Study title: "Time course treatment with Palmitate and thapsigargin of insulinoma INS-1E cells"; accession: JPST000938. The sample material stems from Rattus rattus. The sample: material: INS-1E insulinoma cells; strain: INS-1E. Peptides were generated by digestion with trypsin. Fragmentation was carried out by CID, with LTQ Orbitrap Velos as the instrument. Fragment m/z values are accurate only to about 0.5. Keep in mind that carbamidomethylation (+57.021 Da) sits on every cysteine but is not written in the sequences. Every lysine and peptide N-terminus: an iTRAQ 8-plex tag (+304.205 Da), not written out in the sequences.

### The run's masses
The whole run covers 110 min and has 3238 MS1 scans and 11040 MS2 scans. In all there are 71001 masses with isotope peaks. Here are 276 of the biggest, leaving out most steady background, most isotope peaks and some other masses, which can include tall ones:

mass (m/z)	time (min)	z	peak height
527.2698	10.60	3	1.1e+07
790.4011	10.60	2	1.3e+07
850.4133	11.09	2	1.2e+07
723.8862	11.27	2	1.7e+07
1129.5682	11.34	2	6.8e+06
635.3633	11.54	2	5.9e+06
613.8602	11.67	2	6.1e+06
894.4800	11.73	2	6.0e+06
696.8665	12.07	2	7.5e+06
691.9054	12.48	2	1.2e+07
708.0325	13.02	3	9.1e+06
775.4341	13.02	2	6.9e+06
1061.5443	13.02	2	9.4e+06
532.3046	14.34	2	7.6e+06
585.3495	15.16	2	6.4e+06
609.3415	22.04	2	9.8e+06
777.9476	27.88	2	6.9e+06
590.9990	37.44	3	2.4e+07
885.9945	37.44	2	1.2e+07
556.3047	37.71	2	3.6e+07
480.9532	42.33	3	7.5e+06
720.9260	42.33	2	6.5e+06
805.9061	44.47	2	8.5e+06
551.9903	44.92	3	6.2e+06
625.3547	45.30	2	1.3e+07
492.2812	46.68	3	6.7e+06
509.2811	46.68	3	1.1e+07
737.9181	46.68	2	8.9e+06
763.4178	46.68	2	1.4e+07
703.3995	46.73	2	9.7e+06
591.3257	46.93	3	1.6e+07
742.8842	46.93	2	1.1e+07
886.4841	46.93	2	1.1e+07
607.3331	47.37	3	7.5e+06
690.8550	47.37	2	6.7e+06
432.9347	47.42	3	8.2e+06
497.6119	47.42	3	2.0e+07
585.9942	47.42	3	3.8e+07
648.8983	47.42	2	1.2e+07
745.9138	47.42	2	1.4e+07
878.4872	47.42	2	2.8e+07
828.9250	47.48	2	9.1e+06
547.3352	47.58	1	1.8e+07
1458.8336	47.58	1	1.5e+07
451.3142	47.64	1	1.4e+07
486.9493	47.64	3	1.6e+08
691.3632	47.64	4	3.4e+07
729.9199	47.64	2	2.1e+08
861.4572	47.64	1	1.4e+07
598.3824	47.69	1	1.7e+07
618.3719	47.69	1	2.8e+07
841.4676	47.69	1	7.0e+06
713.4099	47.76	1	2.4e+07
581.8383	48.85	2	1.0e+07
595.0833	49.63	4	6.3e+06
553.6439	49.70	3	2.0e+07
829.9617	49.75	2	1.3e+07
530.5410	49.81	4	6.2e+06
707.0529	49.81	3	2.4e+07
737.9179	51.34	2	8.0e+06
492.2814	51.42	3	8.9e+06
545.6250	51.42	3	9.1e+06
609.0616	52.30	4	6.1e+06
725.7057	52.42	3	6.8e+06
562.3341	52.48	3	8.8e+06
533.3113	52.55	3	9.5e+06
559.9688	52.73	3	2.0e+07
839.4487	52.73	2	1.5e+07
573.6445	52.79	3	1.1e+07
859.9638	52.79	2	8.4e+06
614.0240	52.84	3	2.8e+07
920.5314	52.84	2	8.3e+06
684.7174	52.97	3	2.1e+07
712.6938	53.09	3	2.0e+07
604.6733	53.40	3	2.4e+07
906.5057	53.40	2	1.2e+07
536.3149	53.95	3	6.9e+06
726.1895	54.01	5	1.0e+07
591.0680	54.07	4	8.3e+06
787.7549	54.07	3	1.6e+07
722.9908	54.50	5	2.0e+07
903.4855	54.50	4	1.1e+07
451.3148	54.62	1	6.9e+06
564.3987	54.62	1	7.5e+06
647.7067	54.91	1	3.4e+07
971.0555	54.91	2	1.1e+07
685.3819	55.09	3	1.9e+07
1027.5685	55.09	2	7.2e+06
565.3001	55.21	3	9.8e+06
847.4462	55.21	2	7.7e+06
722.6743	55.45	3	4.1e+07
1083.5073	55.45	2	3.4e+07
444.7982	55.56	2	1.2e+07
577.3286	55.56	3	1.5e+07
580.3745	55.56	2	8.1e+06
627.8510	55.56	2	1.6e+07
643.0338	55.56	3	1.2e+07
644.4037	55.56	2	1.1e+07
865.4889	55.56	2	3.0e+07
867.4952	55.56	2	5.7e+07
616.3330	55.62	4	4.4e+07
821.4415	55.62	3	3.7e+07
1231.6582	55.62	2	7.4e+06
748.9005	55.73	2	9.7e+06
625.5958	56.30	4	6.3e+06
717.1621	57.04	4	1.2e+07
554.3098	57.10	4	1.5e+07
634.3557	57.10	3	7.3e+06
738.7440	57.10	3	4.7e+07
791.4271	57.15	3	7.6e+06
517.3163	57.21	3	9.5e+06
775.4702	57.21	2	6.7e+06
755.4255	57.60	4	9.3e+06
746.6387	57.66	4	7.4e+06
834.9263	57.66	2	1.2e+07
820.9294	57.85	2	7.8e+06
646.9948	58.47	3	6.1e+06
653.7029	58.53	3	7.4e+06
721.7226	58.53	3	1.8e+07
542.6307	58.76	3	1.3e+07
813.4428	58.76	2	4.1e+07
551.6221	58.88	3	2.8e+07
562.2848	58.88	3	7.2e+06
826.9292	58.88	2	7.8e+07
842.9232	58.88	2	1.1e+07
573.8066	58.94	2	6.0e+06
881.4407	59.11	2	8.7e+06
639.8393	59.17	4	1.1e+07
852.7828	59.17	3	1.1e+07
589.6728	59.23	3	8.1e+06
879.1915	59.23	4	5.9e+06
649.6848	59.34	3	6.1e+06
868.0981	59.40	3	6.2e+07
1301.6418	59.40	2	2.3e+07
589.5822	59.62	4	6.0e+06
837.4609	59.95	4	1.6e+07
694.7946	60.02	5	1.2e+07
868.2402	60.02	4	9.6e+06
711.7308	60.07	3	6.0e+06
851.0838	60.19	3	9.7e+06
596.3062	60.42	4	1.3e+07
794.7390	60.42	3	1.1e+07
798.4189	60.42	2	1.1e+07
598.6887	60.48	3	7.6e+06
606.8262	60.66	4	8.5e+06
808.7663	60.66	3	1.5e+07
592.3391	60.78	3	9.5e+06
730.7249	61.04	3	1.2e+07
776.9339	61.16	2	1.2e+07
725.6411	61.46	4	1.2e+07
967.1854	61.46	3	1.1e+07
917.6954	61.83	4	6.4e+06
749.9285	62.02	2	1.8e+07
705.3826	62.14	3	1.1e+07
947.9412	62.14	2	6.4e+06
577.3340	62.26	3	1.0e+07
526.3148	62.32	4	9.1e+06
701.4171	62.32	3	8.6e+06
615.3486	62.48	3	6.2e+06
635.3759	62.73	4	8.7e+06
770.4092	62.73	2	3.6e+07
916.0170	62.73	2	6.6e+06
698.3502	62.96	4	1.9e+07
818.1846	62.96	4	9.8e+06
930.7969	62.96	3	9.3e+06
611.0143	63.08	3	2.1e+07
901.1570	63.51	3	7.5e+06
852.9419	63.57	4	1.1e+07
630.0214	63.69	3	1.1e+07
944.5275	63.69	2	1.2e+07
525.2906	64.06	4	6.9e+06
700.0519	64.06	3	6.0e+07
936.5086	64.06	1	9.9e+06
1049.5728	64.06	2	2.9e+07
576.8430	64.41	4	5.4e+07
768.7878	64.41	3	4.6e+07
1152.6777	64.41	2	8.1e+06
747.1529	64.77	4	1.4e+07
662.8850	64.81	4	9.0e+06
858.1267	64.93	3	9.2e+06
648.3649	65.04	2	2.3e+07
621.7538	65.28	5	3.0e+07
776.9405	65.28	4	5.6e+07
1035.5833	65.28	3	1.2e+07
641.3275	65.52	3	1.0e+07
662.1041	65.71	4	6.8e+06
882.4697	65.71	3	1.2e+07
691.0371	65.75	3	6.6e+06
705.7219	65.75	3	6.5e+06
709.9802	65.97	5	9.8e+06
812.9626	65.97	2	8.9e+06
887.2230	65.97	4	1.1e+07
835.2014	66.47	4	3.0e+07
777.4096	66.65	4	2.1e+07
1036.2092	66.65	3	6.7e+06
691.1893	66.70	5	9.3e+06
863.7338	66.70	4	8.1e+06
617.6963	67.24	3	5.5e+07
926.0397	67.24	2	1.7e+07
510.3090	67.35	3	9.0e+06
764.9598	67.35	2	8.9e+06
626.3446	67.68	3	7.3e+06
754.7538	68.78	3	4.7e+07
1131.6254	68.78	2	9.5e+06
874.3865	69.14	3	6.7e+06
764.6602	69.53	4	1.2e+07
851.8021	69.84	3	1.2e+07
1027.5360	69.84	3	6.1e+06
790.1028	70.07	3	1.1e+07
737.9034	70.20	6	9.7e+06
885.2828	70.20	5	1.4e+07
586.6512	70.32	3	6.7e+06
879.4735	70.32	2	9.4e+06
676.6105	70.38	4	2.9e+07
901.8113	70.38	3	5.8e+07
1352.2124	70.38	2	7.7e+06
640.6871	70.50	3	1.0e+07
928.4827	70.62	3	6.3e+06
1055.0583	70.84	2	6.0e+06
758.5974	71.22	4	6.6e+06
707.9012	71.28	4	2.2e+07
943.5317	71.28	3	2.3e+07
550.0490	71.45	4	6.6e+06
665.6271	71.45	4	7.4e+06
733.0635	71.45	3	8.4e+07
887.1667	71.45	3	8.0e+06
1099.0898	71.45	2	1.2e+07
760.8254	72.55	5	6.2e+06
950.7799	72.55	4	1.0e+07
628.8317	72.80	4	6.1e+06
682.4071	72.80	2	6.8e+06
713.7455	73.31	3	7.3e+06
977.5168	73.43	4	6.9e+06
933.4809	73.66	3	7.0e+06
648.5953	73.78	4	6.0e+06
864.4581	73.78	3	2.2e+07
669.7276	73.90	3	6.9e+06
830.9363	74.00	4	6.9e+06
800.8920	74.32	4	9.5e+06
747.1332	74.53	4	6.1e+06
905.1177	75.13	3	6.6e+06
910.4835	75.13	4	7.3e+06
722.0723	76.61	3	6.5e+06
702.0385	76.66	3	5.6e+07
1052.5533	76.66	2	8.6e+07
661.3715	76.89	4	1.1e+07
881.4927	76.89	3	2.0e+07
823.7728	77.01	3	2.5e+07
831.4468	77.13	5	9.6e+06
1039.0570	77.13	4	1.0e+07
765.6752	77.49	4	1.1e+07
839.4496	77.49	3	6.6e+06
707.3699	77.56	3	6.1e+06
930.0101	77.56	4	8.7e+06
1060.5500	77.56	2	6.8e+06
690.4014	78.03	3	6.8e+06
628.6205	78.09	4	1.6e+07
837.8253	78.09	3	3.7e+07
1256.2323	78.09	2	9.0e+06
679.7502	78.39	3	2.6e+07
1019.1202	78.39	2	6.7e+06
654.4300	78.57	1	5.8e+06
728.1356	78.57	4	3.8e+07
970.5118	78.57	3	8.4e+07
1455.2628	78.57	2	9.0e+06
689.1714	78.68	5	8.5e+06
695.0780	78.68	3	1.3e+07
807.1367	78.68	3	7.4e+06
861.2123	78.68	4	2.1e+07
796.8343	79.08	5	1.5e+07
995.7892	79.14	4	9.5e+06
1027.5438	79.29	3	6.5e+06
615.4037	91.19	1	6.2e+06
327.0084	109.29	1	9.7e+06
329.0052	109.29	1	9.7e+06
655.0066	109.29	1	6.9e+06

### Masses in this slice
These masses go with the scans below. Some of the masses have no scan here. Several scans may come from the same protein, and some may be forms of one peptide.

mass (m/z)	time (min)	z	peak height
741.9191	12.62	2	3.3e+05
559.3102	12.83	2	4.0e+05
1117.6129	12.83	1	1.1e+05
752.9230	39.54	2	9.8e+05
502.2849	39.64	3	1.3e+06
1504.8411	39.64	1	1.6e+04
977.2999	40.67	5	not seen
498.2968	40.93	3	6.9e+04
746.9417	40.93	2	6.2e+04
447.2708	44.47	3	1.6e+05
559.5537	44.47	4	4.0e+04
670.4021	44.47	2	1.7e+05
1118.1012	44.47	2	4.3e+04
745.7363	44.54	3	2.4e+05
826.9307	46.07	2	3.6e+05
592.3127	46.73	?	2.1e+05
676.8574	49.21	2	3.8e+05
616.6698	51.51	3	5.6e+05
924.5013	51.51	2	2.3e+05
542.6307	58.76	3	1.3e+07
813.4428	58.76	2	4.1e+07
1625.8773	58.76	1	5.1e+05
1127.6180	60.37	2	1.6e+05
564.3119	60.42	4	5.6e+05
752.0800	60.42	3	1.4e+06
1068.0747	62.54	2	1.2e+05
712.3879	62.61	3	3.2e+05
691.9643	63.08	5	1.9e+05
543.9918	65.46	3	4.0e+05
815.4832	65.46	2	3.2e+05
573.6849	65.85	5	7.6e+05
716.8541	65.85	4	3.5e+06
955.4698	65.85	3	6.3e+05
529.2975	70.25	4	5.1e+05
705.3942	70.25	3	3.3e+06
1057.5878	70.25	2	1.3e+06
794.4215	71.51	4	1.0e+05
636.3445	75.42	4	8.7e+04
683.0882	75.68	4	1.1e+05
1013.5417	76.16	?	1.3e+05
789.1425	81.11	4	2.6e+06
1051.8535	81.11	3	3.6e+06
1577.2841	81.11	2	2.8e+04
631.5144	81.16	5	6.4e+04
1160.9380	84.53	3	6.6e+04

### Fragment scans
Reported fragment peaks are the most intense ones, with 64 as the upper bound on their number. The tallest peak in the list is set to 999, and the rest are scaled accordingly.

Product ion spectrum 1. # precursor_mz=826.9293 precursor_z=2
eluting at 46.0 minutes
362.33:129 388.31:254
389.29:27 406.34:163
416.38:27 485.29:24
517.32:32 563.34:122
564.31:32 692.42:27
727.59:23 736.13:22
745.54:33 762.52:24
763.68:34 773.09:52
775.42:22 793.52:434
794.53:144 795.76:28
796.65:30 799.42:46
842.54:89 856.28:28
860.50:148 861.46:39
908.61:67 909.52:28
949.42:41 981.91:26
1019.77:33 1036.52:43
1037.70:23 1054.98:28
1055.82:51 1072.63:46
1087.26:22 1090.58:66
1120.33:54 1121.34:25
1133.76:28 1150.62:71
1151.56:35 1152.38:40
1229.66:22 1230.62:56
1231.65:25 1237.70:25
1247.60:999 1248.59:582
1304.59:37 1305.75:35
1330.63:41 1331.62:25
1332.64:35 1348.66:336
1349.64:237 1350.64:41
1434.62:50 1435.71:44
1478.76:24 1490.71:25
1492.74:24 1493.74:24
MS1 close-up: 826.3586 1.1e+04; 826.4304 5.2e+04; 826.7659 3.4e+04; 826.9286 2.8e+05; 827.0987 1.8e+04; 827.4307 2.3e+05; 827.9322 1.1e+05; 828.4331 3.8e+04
Likeliest peptide: TPNQDTEFLQR [99%]
Matched peaks: 388.31 -> y6-H2O(2+), 406.34 -> b1, 416.38 -> y3, 485.29 -> b2-H2O, 563.34 -> y4, 564.31 -> y4 isotope, 692.42 -> y5, 727.59 -> b4-H2O, 745.54 -> b4, 775.42 -> y6-H2O, 793.52 -> y6, 794.53 -> y6 isotope, 842.54 -> b5-H2O, 860.50 -> b5, 861.46 -> b5 isotope, 908.61 -> y7, 909.52 -> y7 isotope, 1036.52 -> y8, 1037.70 -> y8 isotope, 1072.63 -> b7-H2O, 1090.58 -> b7, 1150.62 -> y9, 1151.56 -> y9 isotope, 1229.66 -> y10-H2O, 1230.62 -> y10-NH3, 1231.65 -> y10-NH3 isotope, 1237.70 -> b8, 1247.60 -> y10, 1248.59 -> y10 isotope, 1332.64 -> b9-H2O, 1478.76 -> b10

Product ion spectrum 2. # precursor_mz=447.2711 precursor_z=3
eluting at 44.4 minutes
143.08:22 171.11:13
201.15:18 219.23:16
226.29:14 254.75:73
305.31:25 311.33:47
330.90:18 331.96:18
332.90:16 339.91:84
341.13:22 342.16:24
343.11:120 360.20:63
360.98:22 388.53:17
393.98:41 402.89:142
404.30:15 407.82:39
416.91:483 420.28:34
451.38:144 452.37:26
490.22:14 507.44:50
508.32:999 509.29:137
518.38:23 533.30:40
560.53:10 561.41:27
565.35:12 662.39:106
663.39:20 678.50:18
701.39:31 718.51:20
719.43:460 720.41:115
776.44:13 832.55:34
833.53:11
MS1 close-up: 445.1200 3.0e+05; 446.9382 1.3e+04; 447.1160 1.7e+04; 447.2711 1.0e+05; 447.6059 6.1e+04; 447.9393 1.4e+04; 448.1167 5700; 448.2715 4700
Likeliest peptide: DLEGIGK [99%]
Matched peaks: 254.75 -> y2(2+), 311.33 -> y3(2+), 339.91 -> y4(2+), 360.20 -> b4(2+), 407.82 -> b5-H2O(2+), 416.91 -> b5(2+), 420.28 -> b1, 451.38 -> y1, 452.37 -> y1 isotope, 508.32 -> y2, 509.29 -> y2 isotope, 533.30 -> b2, 662.39 -> b3, 663.39 -> b3 isotope, 678.50 -> y4, 701.39 -> b4-H2O, 719.43 -> b4, 720.41 -> b4 isotope, 832.55 -> b5, 833.53 -> b5 isotope

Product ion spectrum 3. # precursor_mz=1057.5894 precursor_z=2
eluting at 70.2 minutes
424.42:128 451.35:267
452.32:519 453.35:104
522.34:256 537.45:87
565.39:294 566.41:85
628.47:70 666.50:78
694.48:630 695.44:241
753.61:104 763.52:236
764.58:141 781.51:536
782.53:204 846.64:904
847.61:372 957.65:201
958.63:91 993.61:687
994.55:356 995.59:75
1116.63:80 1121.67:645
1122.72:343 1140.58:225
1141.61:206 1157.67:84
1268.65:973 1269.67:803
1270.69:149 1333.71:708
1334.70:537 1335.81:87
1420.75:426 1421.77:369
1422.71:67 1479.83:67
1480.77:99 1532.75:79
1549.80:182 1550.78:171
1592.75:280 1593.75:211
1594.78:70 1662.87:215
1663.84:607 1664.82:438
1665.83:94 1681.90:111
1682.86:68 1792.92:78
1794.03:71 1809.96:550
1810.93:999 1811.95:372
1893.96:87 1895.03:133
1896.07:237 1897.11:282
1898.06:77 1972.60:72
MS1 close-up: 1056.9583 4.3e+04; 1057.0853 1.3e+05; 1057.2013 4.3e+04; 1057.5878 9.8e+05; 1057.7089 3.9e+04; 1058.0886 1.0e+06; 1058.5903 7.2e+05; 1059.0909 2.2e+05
Likeliest peptide: FLESPDFQPNIAK [99%]
Matched peaks: 424.42 -> a1, 451.35 -> y1, 452.32 -> b1, 453.35 -> b1 isotope, 522.34 -> y2, 537.45 -> a2, 565.39 -> b2, 566.41 -> b2 isotope, 666.50 -> a3, 694.48 -> b3, 695.44 -> b3 isotope, 753.61 -> a4, 763.52 -> b4-H2O, 764.58 -> b4-H2O isotope, 781.51 -> b4, 782.53 -> b4 isotope, 846.64 -> y5, 847.61 -> y5 isotope, 957.65 -> y6-NH3, 958.63 -> y6-NH3 isotope, 993.61 -> b6, 994.55 -> b6 isotope, 1121.67 -> y7, 1122.72 -> y7 isotope, 1140.58 -> b7, 1268.65 -> b8, 1269.67 -> b8 isotope, 1333.71 -> y9, 1334.70 -> y9 isotope, 1420.75 -> y10, 1421.77 -> y10 isotope, 1479.83 -> b10, 1532.75 -> y11-NH3, 1549.80 -> y11, 1550.78 -> y11 isotope, 1592.75 -> b11, 1593.75 -> b11 isotope, 1662.87 -> y12, 1663.84 -> b12, 1664.82 -> b12 isotope

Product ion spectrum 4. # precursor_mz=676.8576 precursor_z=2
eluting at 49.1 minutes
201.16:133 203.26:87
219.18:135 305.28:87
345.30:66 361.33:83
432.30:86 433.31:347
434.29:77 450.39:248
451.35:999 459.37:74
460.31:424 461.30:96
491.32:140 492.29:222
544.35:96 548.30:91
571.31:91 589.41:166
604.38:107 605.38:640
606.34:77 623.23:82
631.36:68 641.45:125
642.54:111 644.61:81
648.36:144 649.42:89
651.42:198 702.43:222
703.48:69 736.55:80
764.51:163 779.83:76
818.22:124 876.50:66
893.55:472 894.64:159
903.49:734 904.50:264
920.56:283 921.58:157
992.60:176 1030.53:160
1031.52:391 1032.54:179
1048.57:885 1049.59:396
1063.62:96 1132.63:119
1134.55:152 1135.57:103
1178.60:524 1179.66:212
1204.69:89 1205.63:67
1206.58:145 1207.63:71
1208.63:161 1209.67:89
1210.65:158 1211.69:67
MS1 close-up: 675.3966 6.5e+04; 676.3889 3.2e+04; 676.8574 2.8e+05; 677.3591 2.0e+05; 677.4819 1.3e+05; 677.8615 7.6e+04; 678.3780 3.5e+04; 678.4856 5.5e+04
Likeliest peptide: QW[Dioxidation]LEVADR [90%]
Matched peaks: 361.33 -> y3, 433.31 -> b1, 434.29 -> b1 isotope, 460.31 -> y4, 461.30 -> y4 isotope, 571.31 -> y5-H2O, 589.41 -> y5, 651.42 -> b2, 702.43 -> y6, 703.48 -> y6 isotope, 736.55 -> a3, 764.51 -> b3, 876.50 -> b4-NH3, 893.55 -> b4, 894.64 -> b4 isotope, 903.49 -> y7-NH3, 904.50 -> y7-NH3 isotope, 920.56 -> y7, 921.58 -> y7 isotope, 992.60 -> b5, 1063.62 -> b6, 1178.60 -> b7, 1179.66 -> b7 isotope

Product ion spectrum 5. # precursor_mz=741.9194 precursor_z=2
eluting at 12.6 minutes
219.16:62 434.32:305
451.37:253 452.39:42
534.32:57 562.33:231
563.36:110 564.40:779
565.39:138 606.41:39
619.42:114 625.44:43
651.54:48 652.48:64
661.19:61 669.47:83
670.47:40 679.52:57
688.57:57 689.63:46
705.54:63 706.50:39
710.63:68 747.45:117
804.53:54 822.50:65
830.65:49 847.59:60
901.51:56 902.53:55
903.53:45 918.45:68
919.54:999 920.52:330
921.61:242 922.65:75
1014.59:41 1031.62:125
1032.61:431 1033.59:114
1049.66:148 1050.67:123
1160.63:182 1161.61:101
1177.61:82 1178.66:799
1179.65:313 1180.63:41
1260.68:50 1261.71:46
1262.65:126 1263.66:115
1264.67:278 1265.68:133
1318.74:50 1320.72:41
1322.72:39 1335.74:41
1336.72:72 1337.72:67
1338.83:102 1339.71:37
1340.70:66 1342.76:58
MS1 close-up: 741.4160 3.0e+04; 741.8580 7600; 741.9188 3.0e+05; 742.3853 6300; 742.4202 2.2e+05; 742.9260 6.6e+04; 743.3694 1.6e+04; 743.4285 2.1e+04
Likeliest peptide: EQGQGDLK [99%]
Matched peaks: 434.32 -> b1, 451.37 -> y1, 452.39 -> y1 isotope, 534.32 -> a2, 562.33 -> b2, 563.36 -> b2 isotope, 564.40 -> y2, 565.39 -> y2 isotope, 619.42 -> b3, 679.52 -> y3, 747.45 -> b4, 804.53 -> b5, 847.59 -> y5-NH3, 901.51 -> b6-H2O, 919.54 -> b6, 920.52 -> b6 isotope, 921.61 -> y6, 922.65 -> y6 isotope, 1014.59 -> b7-H2O, 1031.62 -> y7-H2O, 1032.61 -> b7, 1033.59 -> b7 isotope, 1049.66 -> y7, 1050.67 -> y7 isotope

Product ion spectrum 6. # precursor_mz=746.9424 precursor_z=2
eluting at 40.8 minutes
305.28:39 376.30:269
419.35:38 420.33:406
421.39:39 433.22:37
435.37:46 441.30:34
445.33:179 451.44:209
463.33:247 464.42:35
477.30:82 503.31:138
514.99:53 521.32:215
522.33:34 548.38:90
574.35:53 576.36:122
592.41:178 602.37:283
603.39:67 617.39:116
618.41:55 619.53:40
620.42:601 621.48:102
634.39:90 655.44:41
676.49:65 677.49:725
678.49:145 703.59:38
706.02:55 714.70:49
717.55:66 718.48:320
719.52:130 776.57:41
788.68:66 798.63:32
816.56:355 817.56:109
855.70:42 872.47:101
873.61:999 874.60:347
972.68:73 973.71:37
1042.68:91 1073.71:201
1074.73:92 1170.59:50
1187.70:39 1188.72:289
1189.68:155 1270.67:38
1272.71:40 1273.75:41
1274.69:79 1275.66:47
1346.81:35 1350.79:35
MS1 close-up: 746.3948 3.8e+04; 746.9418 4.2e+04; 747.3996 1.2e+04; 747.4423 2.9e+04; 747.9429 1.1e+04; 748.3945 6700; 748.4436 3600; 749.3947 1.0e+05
Likeliest peptide: DTVPVPEK [99%]
Matched peaks: 420.33 -> b1, 421.39 -> b1 isotope, 451.44 -> y1, 503.31 -> b2-H2O, 521.32 -> b2, 522.33 -> b2 isotope, 592.41 -> a3, 602.37 -> b3-H2O, 620.42 -> b3, 621.48 -> b3 isotope, 677.49 -> y3, 678.49 -> y3 isotope, 717.55 -> b4, 776.57 -> y4, 798.63 -> b5-H2O, 816.56 -> b5, 817.56 -> b5 isotope, 855.70 -> y5-H2O, 873.61 -> y5, 874.60 -> y5 isotope, 972.68 -> y6, 973.71 -> y6 isotope, 1042.68 -> b7, 1073.71 -> y7, 1074.73 -> y7 isotope

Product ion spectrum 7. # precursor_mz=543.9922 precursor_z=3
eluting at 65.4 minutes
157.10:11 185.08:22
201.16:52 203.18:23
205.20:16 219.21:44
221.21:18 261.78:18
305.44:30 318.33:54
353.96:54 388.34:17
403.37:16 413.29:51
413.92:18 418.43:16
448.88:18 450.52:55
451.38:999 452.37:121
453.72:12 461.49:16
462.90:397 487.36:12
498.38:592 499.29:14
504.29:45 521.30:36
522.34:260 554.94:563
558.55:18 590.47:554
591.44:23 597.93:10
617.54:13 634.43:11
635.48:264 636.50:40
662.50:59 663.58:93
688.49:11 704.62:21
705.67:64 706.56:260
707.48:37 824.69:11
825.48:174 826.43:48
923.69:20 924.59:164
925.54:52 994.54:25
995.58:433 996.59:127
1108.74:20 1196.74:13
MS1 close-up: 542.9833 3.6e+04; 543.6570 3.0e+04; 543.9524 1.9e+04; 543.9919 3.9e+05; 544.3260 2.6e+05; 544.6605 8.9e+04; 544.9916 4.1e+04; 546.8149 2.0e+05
Likeliest peptide: LDEYVAIAK [99%]
Matched peaks: 318.33 -> y3(2+), 353.96 -> y4(2+), 413.29 -> b4(2+), 451.38 -> y1, 452.37 -> y1 isotope, 462.90 -> b5(2+), 498.38 -> b6(2+), 522.34 -> y2, 554.94 -> b7(2+), 590.47 -> b8(2+), 635.48 -> y3, 636.50 -> y3 isotope, 662.50 -> b3, 706.56 -> y4, 707.48 -> y4 isotope, 825.48 -> b4, 826.43 -> b4 isotope, 924.59 -> b5, 925.54 -> b5 isotope, 995.58 -> b6, 996.59 -> b6 isotope, 1108.74 -> b7

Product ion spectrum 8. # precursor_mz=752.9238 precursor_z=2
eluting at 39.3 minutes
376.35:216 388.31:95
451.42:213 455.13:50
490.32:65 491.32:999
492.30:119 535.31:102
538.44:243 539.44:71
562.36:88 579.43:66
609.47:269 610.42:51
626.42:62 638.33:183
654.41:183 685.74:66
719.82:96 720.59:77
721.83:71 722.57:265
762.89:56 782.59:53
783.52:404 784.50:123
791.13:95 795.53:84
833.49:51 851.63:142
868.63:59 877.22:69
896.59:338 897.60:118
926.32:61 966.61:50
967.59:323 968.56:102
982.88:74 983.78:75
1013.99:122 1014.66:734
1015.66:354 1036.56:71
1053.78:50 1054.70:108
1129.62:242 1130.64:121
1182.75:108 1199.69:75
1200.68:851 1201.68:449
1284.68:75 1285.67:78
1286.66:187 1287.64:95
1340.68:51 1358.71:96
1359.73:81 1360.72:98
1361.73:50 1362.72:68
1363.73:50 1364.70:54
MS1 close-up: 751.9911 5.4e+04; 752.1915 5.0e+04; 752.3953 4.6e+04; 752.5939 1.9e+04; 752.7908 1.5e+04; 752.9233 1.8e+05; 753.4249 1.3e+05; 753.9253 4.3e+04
Likeliest peptide: ADYEIASK [99%]
Matched peaks: 376.35 -> b1, 451.42 -> y1, 491.32 -> b2, 492.30 -> b2 isotope, 538.44 -> y2, 539.44 -> y2 isotope, 609.47 -> y3, 610.42 -> y3 isotope, 626.42 -> a3, 654.41 -> b3, 722.57 -> y4, 783.52 -> b4, 784.50 -> b4 isotope, 851.63 -> y5, 868.63 -> a5, 896.59 -> b5, 897.60 -> b5 isotope, 967.59 -> b6, 968.56 -> b6 isotope, 1014.66 -> y6, 1015.66 -> y6 isotope, 1036.56 -> b7-H2O, 1054.70 -> b7, 1129.62 -> y7, 1130.64 -> y7 isotope

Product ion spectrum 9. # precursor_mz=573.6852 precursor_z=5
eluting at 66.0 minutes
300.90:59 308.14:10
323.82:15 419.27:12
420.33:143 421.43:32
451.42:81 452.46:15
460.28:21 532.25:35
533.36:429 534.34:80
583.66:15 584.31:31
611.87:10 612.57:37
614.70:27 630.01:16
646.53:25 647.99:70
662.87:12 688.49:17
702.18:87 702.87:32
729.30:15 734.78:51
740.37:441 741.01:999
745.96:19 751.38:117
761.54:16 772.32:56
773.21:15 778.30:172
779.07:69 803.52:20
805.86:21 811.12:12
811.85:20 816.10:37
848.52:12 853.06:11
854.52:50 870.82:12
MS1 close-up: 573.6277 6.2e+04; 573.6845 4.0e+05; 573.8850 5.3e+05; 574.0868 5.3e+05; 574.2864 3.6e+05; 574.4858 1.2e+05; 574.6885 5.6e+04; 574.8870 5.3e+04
Likeliest peptide: DLIDYVHYM[Oxidation]VENHGEDYK [98%]
Matched peaks: 420.33 -> b1, 421.43 -> b1 isotope, 451.42 -> y1, 452.46 -> y1 isotope, 533.36 -> b2, 534.34 -> b2 isotope, 646.53 -> b3, 702.18 -> y14(3+), 740.37 -> y15(3+), 751.38 -> b16(3+), 778.30 -> y16(3+)

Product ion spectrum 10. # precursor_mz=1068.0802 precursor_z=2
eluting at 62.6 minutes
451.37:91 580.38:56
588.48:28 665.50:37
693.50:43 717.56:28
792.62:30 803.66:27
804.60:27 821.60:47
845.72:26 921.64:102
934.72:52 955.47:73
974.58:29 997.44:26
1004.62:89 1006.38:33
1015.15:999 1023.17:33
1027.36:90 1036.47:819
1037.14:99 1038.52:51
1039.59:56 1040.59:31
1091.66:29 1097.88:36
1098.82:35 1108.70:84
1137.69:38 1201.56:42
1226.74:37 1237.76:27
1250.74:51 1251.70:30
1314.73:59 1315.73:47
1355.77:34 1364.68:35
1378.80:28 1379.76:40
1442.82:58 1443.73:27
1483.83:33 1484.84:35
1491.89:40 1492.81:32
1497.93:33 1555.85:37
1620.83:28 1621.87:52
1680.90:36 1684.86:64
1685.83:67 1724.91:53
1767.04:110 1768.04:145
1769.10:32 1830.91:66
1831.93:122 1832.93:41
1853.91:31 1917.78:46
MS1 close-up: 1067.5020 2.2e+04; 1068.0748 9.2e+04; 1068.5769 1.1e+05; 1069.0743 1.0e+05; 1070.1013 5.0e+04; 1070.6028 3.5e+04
Likeliest peptide: SM[Oxidation]IEQEYLQIEK [90%]
Matched peaks: 451.37 -> y1, 580.38 -> y2, 693.50 -> y3, 821.60 -> y4, 934.72 -> y5, 1038.52 -> b6, 1201.56 -> b7, 1226.74 -> y7, 1314.73 -> b8, 1315.73 -> b8 isotope, 1442.82 -> b9, 1443.73 -> b9 isotope, 1483.83 -> y9, 1484.84 -> y9 isotope, 1555.85 -> b10, 1684.86 -> b11, 1685.83 -> b11 isotope

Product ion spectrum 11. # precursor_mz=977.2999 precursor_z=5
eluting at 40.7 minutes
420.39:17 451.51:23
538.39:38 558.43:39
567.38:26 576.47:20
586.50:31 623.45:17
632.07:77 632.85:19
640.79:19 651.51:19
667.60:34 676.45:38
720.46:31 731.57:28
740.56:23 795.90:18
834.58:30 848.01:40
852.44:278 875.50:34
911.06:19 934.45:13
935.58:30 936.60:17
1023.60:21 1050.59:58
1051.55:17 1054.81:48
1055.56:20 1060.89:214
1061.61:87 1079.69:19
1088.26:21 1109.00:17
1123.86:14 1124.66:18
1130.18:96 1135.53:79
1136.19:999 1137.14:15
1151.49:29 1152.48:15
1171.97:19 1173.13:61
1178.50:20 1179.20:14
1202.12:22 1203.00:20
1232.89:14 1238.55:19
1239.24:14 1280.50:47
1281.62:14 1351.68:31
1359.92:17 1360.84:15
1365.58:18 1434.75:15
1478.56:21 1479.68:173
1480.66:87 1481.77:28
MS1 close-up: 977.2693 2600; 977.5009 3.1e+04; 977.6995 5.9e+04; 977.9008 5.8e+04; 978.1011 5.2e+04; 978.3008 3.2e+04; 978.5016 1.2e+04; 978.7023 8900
Likeliest peptide: DGGGENTDTEAQPQPQPQPPSSNKRPSNSTPPPTQLSK [90%]
Matched peaks: 451.51 -> y1, 538.39 -> y2, 586.50 -> y8(2+), 720.46 -> b5, 834.58 -> b6, 935.58 -> b7, 936.60 -> b7 isotope, 1050.59 -> b8, 1051.55 -> b8 isotope, 1151.49 -> b9, 1152.48 -> b9 isotope, 1280.50 -> b10, 1281.62 -> b10 isotope, 1351.68 -> b11, 1479.68 -> b12, 1480.66 -> b12 isotope

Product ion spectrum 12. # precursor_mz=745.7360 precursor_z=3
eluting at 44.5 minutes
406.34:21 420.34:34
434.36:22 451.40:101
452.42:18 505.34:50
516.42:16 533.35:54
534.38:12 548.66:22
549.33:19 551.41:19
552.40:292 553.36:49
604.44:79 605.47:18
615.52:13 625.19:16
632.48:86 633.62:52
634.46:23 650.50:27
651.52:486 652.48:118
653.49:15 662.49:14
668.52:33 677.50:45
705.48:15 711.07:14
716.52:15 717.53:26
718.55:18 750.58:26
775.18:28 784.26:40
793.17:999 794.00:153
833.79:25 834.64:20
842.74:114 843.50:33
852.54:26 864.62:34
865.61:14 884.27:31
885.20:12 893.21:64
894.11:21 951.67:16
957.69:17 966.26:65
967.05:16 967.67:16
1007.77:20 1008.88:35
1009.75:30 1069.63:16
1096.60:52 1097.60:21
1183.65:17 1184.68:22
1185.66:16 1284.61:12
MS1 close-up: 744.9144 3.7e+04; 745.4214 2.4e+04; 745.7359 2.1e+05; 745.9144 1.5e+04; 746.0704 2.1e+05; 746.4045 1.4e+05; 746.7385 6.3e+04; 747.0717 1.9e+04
Likeliest peptide: TVVTM[Oxidation]DESTSNVVTK [99%]
Matched peaks: 406.34 -> b1, 434.36 -> y1-NH3, 451.40 -> y1, 452.42 -> y1 isotope, 505.34 -> b2, 552.40 -> y2, 553.36 -> y2 isotope, 604.44 -> b3, 605.47 -> b3 isotope, 651.52 -> y3, 652.48 -> y3 isotope, 750.58 -> y4, 793.17 -> b12(2+), 842.74 -> b13(2+), 852.54 -> b5, 864.62 -> y5, 865.61 -> y5 isotope, 893.21 -> b14(2+), 1096.60 -> b7, 1097.60 -> b7 isotope, 1183.65 -> b8

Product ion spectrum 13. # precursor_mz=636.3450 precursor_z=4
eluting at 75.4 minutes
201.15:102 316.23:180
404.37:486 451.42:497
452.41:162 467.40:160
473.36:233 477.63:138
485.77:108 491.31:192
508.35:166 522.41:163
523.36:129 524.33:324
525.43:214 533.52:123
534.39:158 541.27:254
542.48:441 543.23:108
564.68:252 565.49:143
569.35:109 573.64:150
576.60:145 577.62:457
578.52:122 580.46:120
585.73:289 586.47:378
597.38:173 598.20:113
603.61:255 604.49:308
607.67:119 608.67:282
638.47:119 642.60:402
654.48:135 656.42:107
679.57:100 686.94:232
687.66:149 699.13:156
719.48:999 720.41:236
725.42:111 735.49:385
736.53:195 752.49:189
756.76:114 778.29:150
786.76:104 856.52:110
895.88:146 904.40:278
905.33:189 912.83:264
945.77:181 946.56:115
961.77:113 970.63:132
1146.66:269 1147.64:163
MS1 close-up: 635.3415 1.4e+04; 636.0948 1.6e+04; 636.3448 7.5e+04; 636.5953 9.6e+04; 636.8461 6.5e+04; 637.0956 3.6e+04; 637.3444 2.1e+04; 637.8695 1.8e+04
Likeliest peptide: not identified

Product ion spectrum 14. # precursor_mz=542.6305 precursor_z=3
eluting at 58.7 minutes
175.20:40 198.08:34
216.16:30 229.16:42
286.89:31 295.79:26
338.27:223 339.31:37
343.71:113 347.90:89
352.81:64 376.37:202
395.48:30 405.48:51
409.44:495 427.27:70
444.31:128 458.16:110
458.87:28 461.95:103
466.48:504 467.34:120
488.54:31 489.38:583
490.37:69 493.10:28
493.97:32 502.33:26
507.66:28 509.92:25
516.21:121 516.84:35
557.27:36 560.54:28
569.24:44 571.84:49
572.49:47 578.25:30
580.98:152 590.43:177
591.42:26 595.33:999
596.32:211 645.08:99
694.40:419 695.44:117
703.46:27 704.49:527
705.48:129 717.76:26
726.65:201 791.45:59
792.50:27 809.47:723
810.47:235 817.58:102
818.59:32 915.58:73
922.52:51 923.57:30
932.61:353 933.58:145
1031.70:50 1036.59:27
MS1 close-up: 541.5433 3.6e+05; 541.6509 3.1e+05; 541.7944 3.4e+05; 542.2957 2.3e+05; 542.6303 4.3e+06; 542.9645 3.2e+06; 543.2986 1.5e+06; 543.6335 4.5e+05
Likeliest peptide: AITNLDVEQYR [99%]
Matched peaks: 175.20 -> y1, 338.27 -> y2, 347.90 -> y5(2+), 376.37 -> b1, 405.48 -> y6(2+), 409.44 -> b5(2+), 461.95 -> y7(2+), 466.48 -> y3, 467.34 -> y3 isotope, 489.38 -> b2, 490.37 -> b2 isotope, 516.21 -> b7(2+), 571.84 -> b8-H2O(2+), 580.98 -> b8(2+), 590.43 -> b3, 591.42 -> b3 isotope, 595.33 -> y4, 596.32 -> y4 isotope, 645.08 -> b9(2+), 694.40 -> y5, 695.44 -> y5 isotope, 704.49 -> b4, 705.48 -> b4 isotope, 726.65 -> b10(2+), 791.45 -> y6-H2O, 792.50 -> y6-H2O isotope, 809.47 -> y6, 810.47 -> y6 isotope, 817.58 -> b5, 818.59 -> b5 isotope, 915.58 -> b6-NH3, 922.52 -> y7, 923.57 -> y7 isotope, 932.61 -> b6, 933.58 -> b6 isotope, 1031.70 -> b7, 1036.59 -> y8

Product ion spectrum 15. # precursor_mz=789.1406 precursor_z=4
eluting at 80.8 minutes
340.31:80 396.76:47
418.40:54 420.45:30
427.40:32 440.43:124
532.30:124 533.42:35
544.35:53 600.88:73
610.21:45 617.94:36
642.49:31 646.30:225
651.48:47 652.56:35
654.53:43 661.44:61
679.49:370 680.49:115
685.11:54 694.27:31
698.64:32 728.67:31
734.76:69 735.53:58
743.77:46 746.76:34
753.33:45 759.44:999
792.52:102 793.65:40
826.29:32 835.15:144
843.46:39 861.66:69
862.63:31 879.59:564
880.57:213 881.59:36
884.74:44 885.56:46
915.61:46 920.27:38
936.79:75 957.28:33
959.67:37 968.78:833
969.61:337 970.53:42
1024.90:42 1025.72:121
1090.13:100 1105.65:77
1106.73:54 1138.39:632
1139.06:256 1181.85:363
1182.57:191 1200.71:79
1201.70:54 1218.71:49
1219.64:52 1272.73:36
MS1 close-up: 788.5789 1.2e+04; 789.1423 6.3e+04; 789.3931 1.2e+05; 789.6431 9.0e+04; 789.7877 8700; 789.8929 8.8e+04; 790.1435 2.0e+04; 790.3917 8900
Likeliest peptide: LNFLSPELPAVAEFSTNETM[Oxidation]GHSADR [99%]
Matched peaks: 340.31 -> b3(2+), 418.40 -> b1, 440.43 -> b5(2+), 532.30 -> b2, 533.42 -> b2 isotope, 646.30 -> y18(3+), 651.48 -> a3, 679.49 -> b3, 680.49 -> b3 isotope, 759.44 -> y21(3+), 792.52 -> b4, 793.65 -> b4 isotope, 835.15 -> y15(2+), 843.46 -> b13(2+), 879.59 -> b5, 880.57 -> b5 isotope, 968.78 -> y18(2+), 1105.65 -> b7, 1106.73 -> b7 isotope, 1138.39 -> y21(2+), 1181.85 -> y22(2+), 1200.71 -> b8-H2O, 1218.71 -> b8

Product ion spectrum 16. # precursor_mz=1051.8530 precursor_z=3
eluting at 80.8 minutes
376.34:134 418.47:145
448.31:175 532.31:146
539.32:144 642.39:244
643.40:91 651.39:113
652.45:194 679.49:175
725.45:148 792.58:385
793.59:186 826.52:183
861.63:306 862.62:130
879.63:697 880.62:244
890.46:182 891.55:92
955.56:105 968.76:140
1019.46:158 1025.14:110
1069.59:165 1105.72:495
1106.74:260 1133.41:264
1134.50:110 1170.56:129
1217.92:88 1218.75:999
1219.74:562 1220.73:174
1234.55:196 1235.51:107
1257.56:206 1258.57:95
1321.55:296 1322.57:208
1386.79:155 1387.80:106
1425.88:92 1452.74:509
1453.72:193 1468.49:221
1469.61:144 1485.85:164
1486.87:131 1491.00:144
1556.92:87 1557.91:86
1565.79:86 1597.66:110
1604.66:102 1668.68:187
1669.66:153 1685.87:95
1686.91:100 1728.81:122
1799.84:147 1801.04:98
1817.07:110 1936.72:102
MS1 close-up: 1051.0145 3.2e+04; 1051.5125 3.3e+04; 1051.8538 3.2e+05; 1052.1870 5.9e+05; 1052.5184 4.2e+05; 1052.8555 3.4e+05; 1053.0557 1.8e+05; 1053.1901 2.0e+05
The same neutral mass as scan 15, at another charge and at about the same time. Shared peaks include that scan's b1, b2, b3, b4, b5, b7, b8 and y18(2+).
Likeliest peptide: LNFLSPELPAVAEFSTNETM[Oxidation]GHSADR [99%]
Matched peaks: 418.47 -> b1, 448.31 -> y4, 532.31 -> b2, 642.39 -> y6, 643.40 -> y6 isotope, 679.49 -> b3, 792.58 -> b4, 793.59 -> b4 isotope, 861.63 -> b5-H2O, 879.63 -> b5, 880.62 -> b5 isotope, 890.46 -> y8, 891.55 -> y8 isotope, 968.76 -> y18(2+), 1019.46 -> y9, 1025.14 -> y19(2+), 1105.72 -> b7, 1106.74 -> b7 isotope, 1133.41 -> y10, 1134.50 -> y10 isotope, 1218.75 -> b8, 1219.74 -> b8 isotope, 1234.55 -> y11, 1235.51 -> y11 isotope, 1321.55 -> y12, 1322.57 -> y12 isotope, 1386.79 -> b10, 1387.80 -> b10 isotope, 1485.85 -> b11, 1486.87 -> b11 isotope, 1556.92 -> b12, 1557.91 -> b12 isotope, 1597.66 -> y14, 1668.68 -> y15, 1669.66 -> y15 isotope, 1685.87 -> b13, 1686.91 -> b13 isotope

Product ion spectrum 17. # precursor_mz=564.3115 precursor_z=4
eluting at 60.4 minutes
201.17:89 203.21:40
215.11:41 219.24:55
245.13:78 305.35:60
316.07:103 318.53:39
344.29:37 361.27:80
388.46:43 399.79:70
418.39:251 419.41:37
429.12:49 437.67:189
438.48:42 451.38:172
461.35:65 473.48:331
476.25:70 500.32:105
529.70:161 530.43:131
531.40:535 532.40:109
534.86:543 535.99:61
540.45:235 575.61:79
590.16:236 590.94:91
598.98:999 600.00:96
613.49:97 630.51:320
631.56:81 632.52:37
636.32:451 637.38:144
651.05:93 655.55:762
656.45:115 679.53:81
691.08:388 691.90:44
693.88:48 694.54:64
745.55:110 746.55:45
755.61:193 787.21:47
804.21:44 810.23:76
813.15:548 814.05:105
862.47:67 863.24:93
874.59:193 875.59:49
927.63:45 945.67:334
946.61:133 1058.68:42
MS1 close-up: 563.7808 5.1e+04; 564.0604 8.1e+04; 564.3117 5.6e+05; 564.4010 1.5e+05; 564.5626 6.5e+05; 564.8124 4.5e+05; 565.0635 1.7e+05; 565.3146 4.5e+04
Likeliest peptide: LLVDEAIQKCDGER [99%]
Matched peaks: 344.29 -> y3-NH3, 361.27 -> y3, 418.39 -> b1, 419.41 -> b1 isotope, 473.48 -> b6(2+), 476.25 -> y4, 529.70 -> b7(2+), 531.40 -> b2, 532.40 -> b2 isotope, 534.86 -> y6(2+), 598.98 -> y7(2+), 630.51 -> b3, 631.56 -> b3 isotope, 636.32 -> y5, 637.38 -> y5 isotope, 655.55 -> y8(2+), 691.08 -> y9(2+), 745.55 -> b4, 746.55 -> b4 isotope, 755.61 -> y10(2+), 810.23 -> b9(2+), 813.15 -> y11(2+), 862.47 -> y12(2+), 874.59 -> b5, 875.59 -> b5 isotope, 927.63 -> b6-H2O, 945.67 -> b6, 946.61 -> b6 isotope, 1058.68 -> b7

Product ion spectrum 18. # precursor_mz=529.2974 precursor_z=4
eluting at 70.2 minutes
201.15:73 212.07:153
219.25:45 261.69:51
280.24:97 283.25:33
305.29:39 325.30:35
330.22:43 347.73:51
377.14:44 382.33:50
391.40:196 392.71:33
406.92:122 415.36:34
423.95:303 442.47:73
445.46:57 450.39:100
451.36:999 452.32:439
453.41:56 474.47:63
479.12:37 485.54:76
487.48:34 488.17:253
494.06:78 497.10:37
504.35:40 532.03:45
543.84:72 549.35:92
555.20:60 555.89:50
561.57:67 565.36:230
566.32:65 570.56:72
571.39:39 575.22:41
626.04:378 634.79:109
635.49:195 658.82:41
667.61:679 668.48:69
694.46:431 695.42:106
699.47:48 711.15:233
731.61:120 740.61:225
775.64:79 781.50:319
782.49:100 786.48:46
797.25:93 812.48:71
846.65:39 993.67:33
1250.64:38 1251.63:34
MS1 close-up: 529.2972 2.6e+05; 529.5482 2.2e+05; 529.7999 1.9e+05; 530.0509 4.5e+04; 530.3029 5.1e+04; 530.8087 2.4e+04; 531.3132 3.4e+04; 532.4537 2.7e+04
Same neutral mass as scan 3, at another charge and at about the same time. The peaks in common include that scan's b2, b3, b4, b6, y1 and y5.
Likeliest peptide: FLESPDFQPNIAK [99%]
Matched peaks: 261.69 -> y2(2+), 391.40 -> b4(2+), 423.95 -> y5(2+), 451.36 -> y1, 488.17 -> y6(2+) or b6-H2O(2+), 504.35 -> y2-H2O, 561.57 -> y7(2+), 565.36 -> b2, 566.32 -> b2 isotope, 626.04 -> b8-H2O(2+), 634.79 -> b8(2+), 635.49 -> y3, 667.61 -> y9(2+), 694.46 -> b3, 695.42 -> b3 isotope, 711.15 -> y10(2+), 731.61 -> b10-H2O(2+) or y4-H2O, 740.61 -> b10(2+), 775.64 -> y11(2+), 781.50 -> b4, 782.49 -> b4 isotope, 797.25 -> b11(2+), 846.65 -> y5, 993.67 -> b6, 1250.64 -> b8-H2O

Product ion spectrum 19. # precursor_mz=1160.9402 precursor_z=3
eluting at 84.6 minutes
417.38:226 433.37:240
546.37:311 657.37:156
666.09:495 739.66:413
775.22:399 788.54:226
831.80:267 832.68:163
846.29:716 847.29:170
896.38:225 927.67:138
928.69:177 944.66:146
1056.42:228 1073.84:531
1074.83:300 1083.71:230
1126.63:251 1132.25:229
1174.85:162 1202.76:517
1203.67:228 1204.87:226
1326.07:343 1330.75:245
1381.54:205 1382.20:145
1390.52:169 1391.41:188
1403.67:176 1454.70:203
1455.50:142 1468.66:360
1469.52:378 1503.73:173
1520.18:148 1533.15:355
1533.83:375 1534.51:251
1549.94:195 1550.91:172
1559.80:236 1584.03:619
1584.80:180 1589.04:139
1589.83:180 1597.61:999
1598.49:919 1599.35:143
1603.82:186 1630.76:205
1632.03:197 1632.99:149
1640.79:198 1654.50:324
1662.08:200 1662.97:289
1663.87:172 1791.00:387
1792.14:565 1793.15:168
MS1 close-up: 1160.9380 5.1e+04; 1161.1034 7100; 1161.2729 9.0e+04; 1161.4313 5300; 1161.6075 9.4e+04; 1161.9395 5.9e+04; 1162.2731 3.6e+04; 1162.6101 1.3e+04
Likeliest peptide: QLRELEEQFALEAGGYQAGAARLEEELR [99%]
Matched peaks: 417.38 -> y3, 433.37 -> b1, 546.37 -> y4, 657.37 -> y5-H2O, 666.09 -> b8(2+), 739.66 -> b9(2+), 775.22 -> b10(2+), 788.54 -> y6, 831.80 -> b11(2+), 846.29 -> y16(2+), 896.38 -> b12(2+), 927.67 -> b5-NH3, 944.66 -> b5 or y7, 1073.84 -> b6, 1074.83 -> b6 isotope, 1126.63 -> y10-NH3, 1202.76 -> b7, 1203.67 -> b7 isotope, 1326.07 -> y24(2+), 1330.75 -> b8, 1390.52 -> y25(2+), 1403.67 -> b23(2+), 1468.66 -> y26(2+) or b24(2+), 1533.15 -> b25(2+), 1597.61 -> b26(2+), 1662.08 -> b11, 1791.00 -> b12

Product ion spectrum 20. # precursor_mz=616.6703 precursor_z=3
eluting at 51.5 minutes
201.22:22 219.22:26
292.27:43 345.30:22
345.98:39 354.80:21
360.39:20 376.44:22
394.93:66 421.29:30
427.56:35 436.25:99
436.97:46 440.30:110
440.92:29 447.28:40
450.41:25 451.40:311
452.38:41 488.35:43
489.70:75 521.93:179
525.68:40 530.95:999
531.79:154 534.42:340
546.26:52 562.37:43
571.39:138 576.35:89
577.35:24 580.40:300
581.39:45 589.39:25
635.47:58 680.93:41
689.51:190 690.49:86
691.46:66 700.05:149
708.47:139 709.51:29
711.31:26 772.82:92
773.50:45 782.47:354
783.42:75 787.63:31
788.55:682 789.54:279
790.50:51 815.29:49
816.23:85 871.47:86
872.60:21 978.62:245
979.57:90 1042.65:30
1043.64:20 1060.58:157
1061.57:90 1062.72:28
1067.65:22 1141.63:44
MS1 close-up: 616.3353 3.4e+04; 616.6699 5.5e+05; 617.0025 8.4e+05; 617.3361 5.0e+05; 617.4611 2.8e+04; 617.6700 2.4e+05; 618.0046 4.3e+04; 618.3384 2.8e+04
Likeliest peptide: AAEIVPSDM[Oxidation]YK [98%]
Matched peaks: 376.44 -> b1, 394.93 -> b5(2+), 447.28 -> b2, 451.40 -> y1, 452.38 -> y1 isotope, 521.93 -> y6-H2O(2+), 530.95 -> y6(2+), 571.39 -> y7-H2O(2+), 576.35 -> b3, 577.35 -> b3 isotope, 580.40 -> y7(2+), 689.51 -> b4, 690.49 -> b4 isotope, 788.55 -> b5, 789.54 -> b5 isotope, 1060.58 -> y6, 1061.57 -> y6 isotope, 1141.63 -> y7-H2O

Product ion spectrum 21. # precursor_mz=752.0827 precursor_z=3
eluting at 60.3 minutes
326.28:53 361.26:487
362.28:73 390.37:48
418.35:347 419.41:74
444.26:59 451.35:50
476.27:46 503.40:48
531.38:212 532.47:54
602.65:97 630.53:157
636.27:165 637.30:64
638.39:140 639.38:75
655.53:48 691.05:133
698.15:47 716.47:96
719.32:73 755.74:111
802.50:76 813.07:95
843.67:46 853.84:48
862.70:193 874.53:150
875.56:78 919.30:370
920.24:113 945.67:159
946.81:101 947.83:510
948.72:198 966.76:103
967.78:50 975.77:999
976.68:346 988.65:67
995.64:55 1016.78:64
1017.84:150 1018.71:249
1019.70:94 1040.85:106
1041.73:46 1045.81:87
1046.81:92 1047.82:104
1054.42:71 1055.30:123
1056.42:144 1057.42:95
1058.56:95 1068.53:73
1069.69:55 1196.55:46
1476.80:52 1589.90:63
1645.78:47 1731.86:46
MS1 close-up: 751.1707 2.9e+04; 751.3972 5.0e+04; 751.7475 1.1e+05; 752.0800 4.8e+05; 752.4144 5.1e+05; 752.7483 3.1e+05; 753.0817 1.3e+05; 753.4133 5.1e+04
The same neutral mass as scan 17, at another charge and at about the same time. The peaks in common include scan 17's y3, y4, y5, y8(2+), y9(2+), y10(2+), y11(2+) and y12(2+).
Likeliest peptide: LLVDEAIQKCDGER [99%]
Matched peaks: 361.26 -> y3, 362.28 -> y3 isotope, 390.37 -> a1, 418.35 -> b1, 419.41 -> b1 isotope, 476.27 -> y4, 503.40 -> a2, 531.38 -> b2, 532.47 -> b2 isotope, 630.53 -> b3, 636.27 -> y5, 637.30 -> y5 isotope, 655.53 -> y8(2+), 691.05 -> y9(2+), 755.74 -> y10(2+), 813.07 -> y11(2+), 862.70 -> y12(2+), 874.53 -> b5, 875.56 -> b5 isotope, 919.30 -> y13(2+), 945.67 -> b6, 946.81 -> b6 isotope, 947.83 -> b11(2+), 975.77 -> b12(2+), 1040.85 -> b13(2+), 1058.56 -> b7, 1068.53 -> y6, 1069.69 -> y6 isotope, 1196.55 -> y7

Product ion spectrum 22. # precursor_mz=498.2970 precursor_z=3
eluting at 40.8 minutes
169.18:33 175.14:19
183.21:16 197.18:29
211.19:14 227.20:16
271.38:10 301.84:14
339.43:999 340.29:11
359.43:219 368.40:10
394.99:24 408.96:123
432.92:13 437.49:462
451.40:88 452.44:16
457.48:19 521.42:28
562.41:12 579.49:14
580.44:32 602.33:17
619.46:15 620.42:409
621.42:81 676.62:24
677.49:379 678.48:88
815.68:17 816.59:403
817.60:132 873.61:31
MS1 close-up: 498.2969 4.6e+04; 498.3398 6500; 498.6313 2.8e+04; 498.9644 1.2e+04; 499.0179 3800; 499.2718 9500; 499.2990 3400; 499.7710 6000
Same neutral mass as scan 6, in a different charge state and at about the same time. The peaks in common include that scan's b2, b3, b5, y1, y3 and y5.
Likeliest peptide: DTVPVPEK [99%]
Matched peaks: 339.43 -> y3(2+), 359.43 -> b4(2+), 408.96 -> b5(2+), 437.49 -> y5(2+), 451.40 -> y1, 452.44 -> y1 isotope, 521.42 -> b2, 580.44 -> y2, 620.42 -> b3, 621.42 -> b3 isotope, 677.49 -> y3, 678.48 -> y3 isotope, 816.59 -> b5, 817.60 -> b5 isotope, 873.61 -> y5

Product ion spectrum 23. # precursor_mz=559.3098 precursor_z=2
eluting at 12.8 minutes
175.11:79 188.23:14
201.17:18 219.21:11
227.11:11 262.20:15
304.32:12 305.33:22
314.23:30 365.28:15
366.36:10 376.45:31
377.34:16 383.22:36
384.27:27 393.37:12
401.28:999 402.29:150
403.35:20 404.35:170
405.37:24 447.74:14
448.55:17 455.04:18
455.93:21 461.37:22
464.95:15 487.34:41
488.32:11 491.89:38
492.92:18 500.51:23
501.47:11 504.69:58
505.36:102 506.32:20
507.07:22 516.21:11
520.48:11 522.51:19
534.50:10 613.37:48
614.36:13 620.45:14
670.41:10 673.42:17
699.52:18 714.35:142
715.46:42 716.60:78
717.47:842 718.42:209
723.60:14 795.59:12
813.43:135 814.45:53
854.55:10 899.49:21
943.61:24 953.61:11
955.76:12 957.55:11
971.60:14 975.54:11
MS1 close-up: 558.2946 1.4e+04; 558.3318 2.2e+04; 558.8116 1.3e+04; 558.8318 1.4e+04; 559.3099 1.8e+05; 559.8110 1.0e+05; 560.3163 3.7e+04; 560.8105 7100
Likeliest peptide: VTPDPER [95%]
Matched peaks: 175.11 -> y1, 376.45 -> a1, 383.22 -> y3-H2O, 401.28 -> y3, 402.29 -> y3 isotope, 404.35 -> b1, 405.37 -> b1 isotope, 487.34 -> b2-H2O, 488.32 -> b2-H2O isotope, 505.36 -> b2, 506.32 -> b2 isotope, 613.37 -> y5, 614.36 -> y5 isotope, 714.35 -> y6, 715.46 -> y6 isotope, 717.47 -> b4, 718.42 -> b4 isotope, 943.61 -> b6

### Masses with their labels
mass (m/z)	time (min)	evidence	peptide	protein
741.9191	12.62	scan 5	EQGQGDLK	Signal recognition particle subunit SRP72 (A6JCW4)
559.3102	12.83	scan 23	VTPDPER	Signal recognition particle subunit SRP72 (A6JCW4)
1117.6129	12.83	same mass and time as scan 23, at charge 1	VTPDPER	Signal recognition particle subunit SRP72 (A6JCW4)
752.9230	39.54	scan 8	ADYEIASK	Luc7l1
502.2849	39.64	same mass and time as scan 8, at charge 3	ADYEIASK	Luc7l1
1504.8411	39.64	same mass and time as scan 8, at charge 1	ADYEIASK	Luc7l1
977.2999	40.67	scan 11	DGGGENTDTEAQPQPQPQPPSSNKRPSNSTPPPTQLSK	Ppp2r5d
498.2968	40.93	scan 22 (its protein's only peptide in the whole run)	DTVPVPEK	Cmss1 (rests on one peptide)
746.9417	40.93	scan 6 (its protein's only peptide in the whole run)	DTVPVPEK	Cmss1 (rests on one peptide)
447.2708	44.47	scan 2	DLEGIGK	Dst
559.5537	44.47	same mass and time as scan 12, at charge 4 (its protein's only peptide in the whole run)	TVVTM[Oxidation]DESTSNVVTK	Pclo (rests on one peptide)
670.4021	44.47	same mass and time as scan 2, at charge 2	DLEGIGK	Dst
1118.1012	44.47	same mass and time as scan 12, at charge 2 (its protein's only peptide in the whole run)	TVVTM[Oxidation]DESTSNVVTK	Pclo (rests on one peptide)
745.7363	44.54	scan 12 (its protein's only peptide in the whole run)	TVVTM[Oxidation]DESTSNVVTK	Pclo (rests on one peptide)
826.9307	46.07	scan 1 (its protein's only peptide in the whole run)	TPNQDTEFLQR	Pnma2 (rests on one peptide)
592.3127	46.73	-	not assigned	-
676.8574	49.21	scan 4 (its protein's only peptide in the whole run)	QW[Dioxidation]LEVADR	Pgghg (rests on one peptide)
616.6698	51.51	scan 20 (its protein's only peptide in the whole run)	AAEIVPSDM[Oxidation]YK	Lig4 (rests on one peptide)
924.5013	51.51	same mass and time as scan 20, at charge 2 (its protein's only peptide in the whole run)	AAEIVPSDM[Oxidation]YK	Lig4 (rests on one peptide)
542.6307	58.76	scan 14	AITNLDVEQYR	Gpd2
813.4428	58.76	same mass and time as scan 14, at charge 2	AITNLDVEQYR	Gpd2
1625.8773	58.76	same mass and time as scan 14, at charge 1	AITNLDVEQYR	Gpd2
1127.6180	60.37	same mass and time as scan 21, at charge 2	LLVDEAIQKCDGER	Sars1
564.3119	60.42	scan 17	LLVDEAIQKCDGER	Sars1
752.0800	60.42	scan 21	LLVDEAIQKCDGER	Sars1
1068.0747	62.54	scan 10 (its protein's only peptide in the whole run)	SM[Oxidation]IEQEYLQIEK	Tdrd7 (rests on one peptide)
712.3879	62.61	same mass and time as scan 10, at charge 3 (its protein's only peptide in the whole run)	SM[Oxidation]IEQEYLQIEK	Tdrd7 (rests on one peptide)
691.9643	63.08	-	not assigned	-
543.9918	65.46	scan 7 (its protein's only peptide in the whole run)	LDEYVAIAK	Rcor3 (rests on one peptide)
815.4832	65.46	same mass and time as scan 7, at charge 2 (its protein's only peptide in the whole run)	LDEYVAIAK	Rcor3 (rests on one peptide)
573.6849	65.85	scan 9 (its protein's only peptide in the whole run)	DLIDYVHYM[Oxidation]VENHGEDYK	Nop16 (rests on one peptide)
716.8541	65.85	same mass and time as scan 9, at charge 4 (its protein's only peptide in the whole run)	DLIDYVHYM[Oxidation]VENHGEDYK	Nop16 (rests on one peptide)
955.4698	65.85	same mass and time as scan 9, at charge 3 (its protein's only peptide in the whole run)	DLIDYVHYM[Oxidation]VENHGEDYK	Nop16 (rests on one peptide)
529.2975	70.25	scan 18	FLESPDFQPNIAK	Ppp2r5d
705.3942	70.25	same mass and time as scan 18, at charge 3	FLESPDFQPNIAK	Ppp2r5d
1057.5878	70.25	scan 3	FLESPDFQPNIAK	Ppp2r5d
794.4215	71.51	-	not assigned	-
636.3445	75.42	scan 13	not assigned	-
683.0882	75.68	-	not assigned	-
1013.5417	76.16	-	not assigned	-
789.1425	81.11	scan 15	LNFLSPELPAVAEFSTNETM[Oxidation]GHSADR	Hadhb
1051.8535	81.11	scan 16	LNFLSPELPAVAEFSTNETM[Oxidation]GHSADR	Hadhb
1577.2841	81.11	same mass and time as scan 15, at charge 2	LNFLSPELPAVAEFSTNETM[Oxidation]GHSADR	Hadhb
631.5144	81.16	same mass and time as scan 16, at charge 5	LNFLSPELPAVAEFSTNETM[Oxidation]GHSADR	Hadhb
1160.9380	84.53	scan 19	QLRELEEQFALEAGGYQAGAARLEEELR	Prph

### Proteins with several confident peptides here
- Scans 3, 11 and 18: 2 peptides of Serine/threonine-protein phosphatase 2A 56 kDa regulatory subunit (Ppp2r5d, A0A8I6A6K6, Rattus norvegicus). These scans cover residues 103-140 and 289-301 of its 671 residues.
- Scans 5 and 23: 2 peptides of Signal recognition particle subunit SRP72 (rCG_57035, A6JCW4, Rattus norvegicus). These scans cover residues 564-571 and 589-595 of its 728 residues.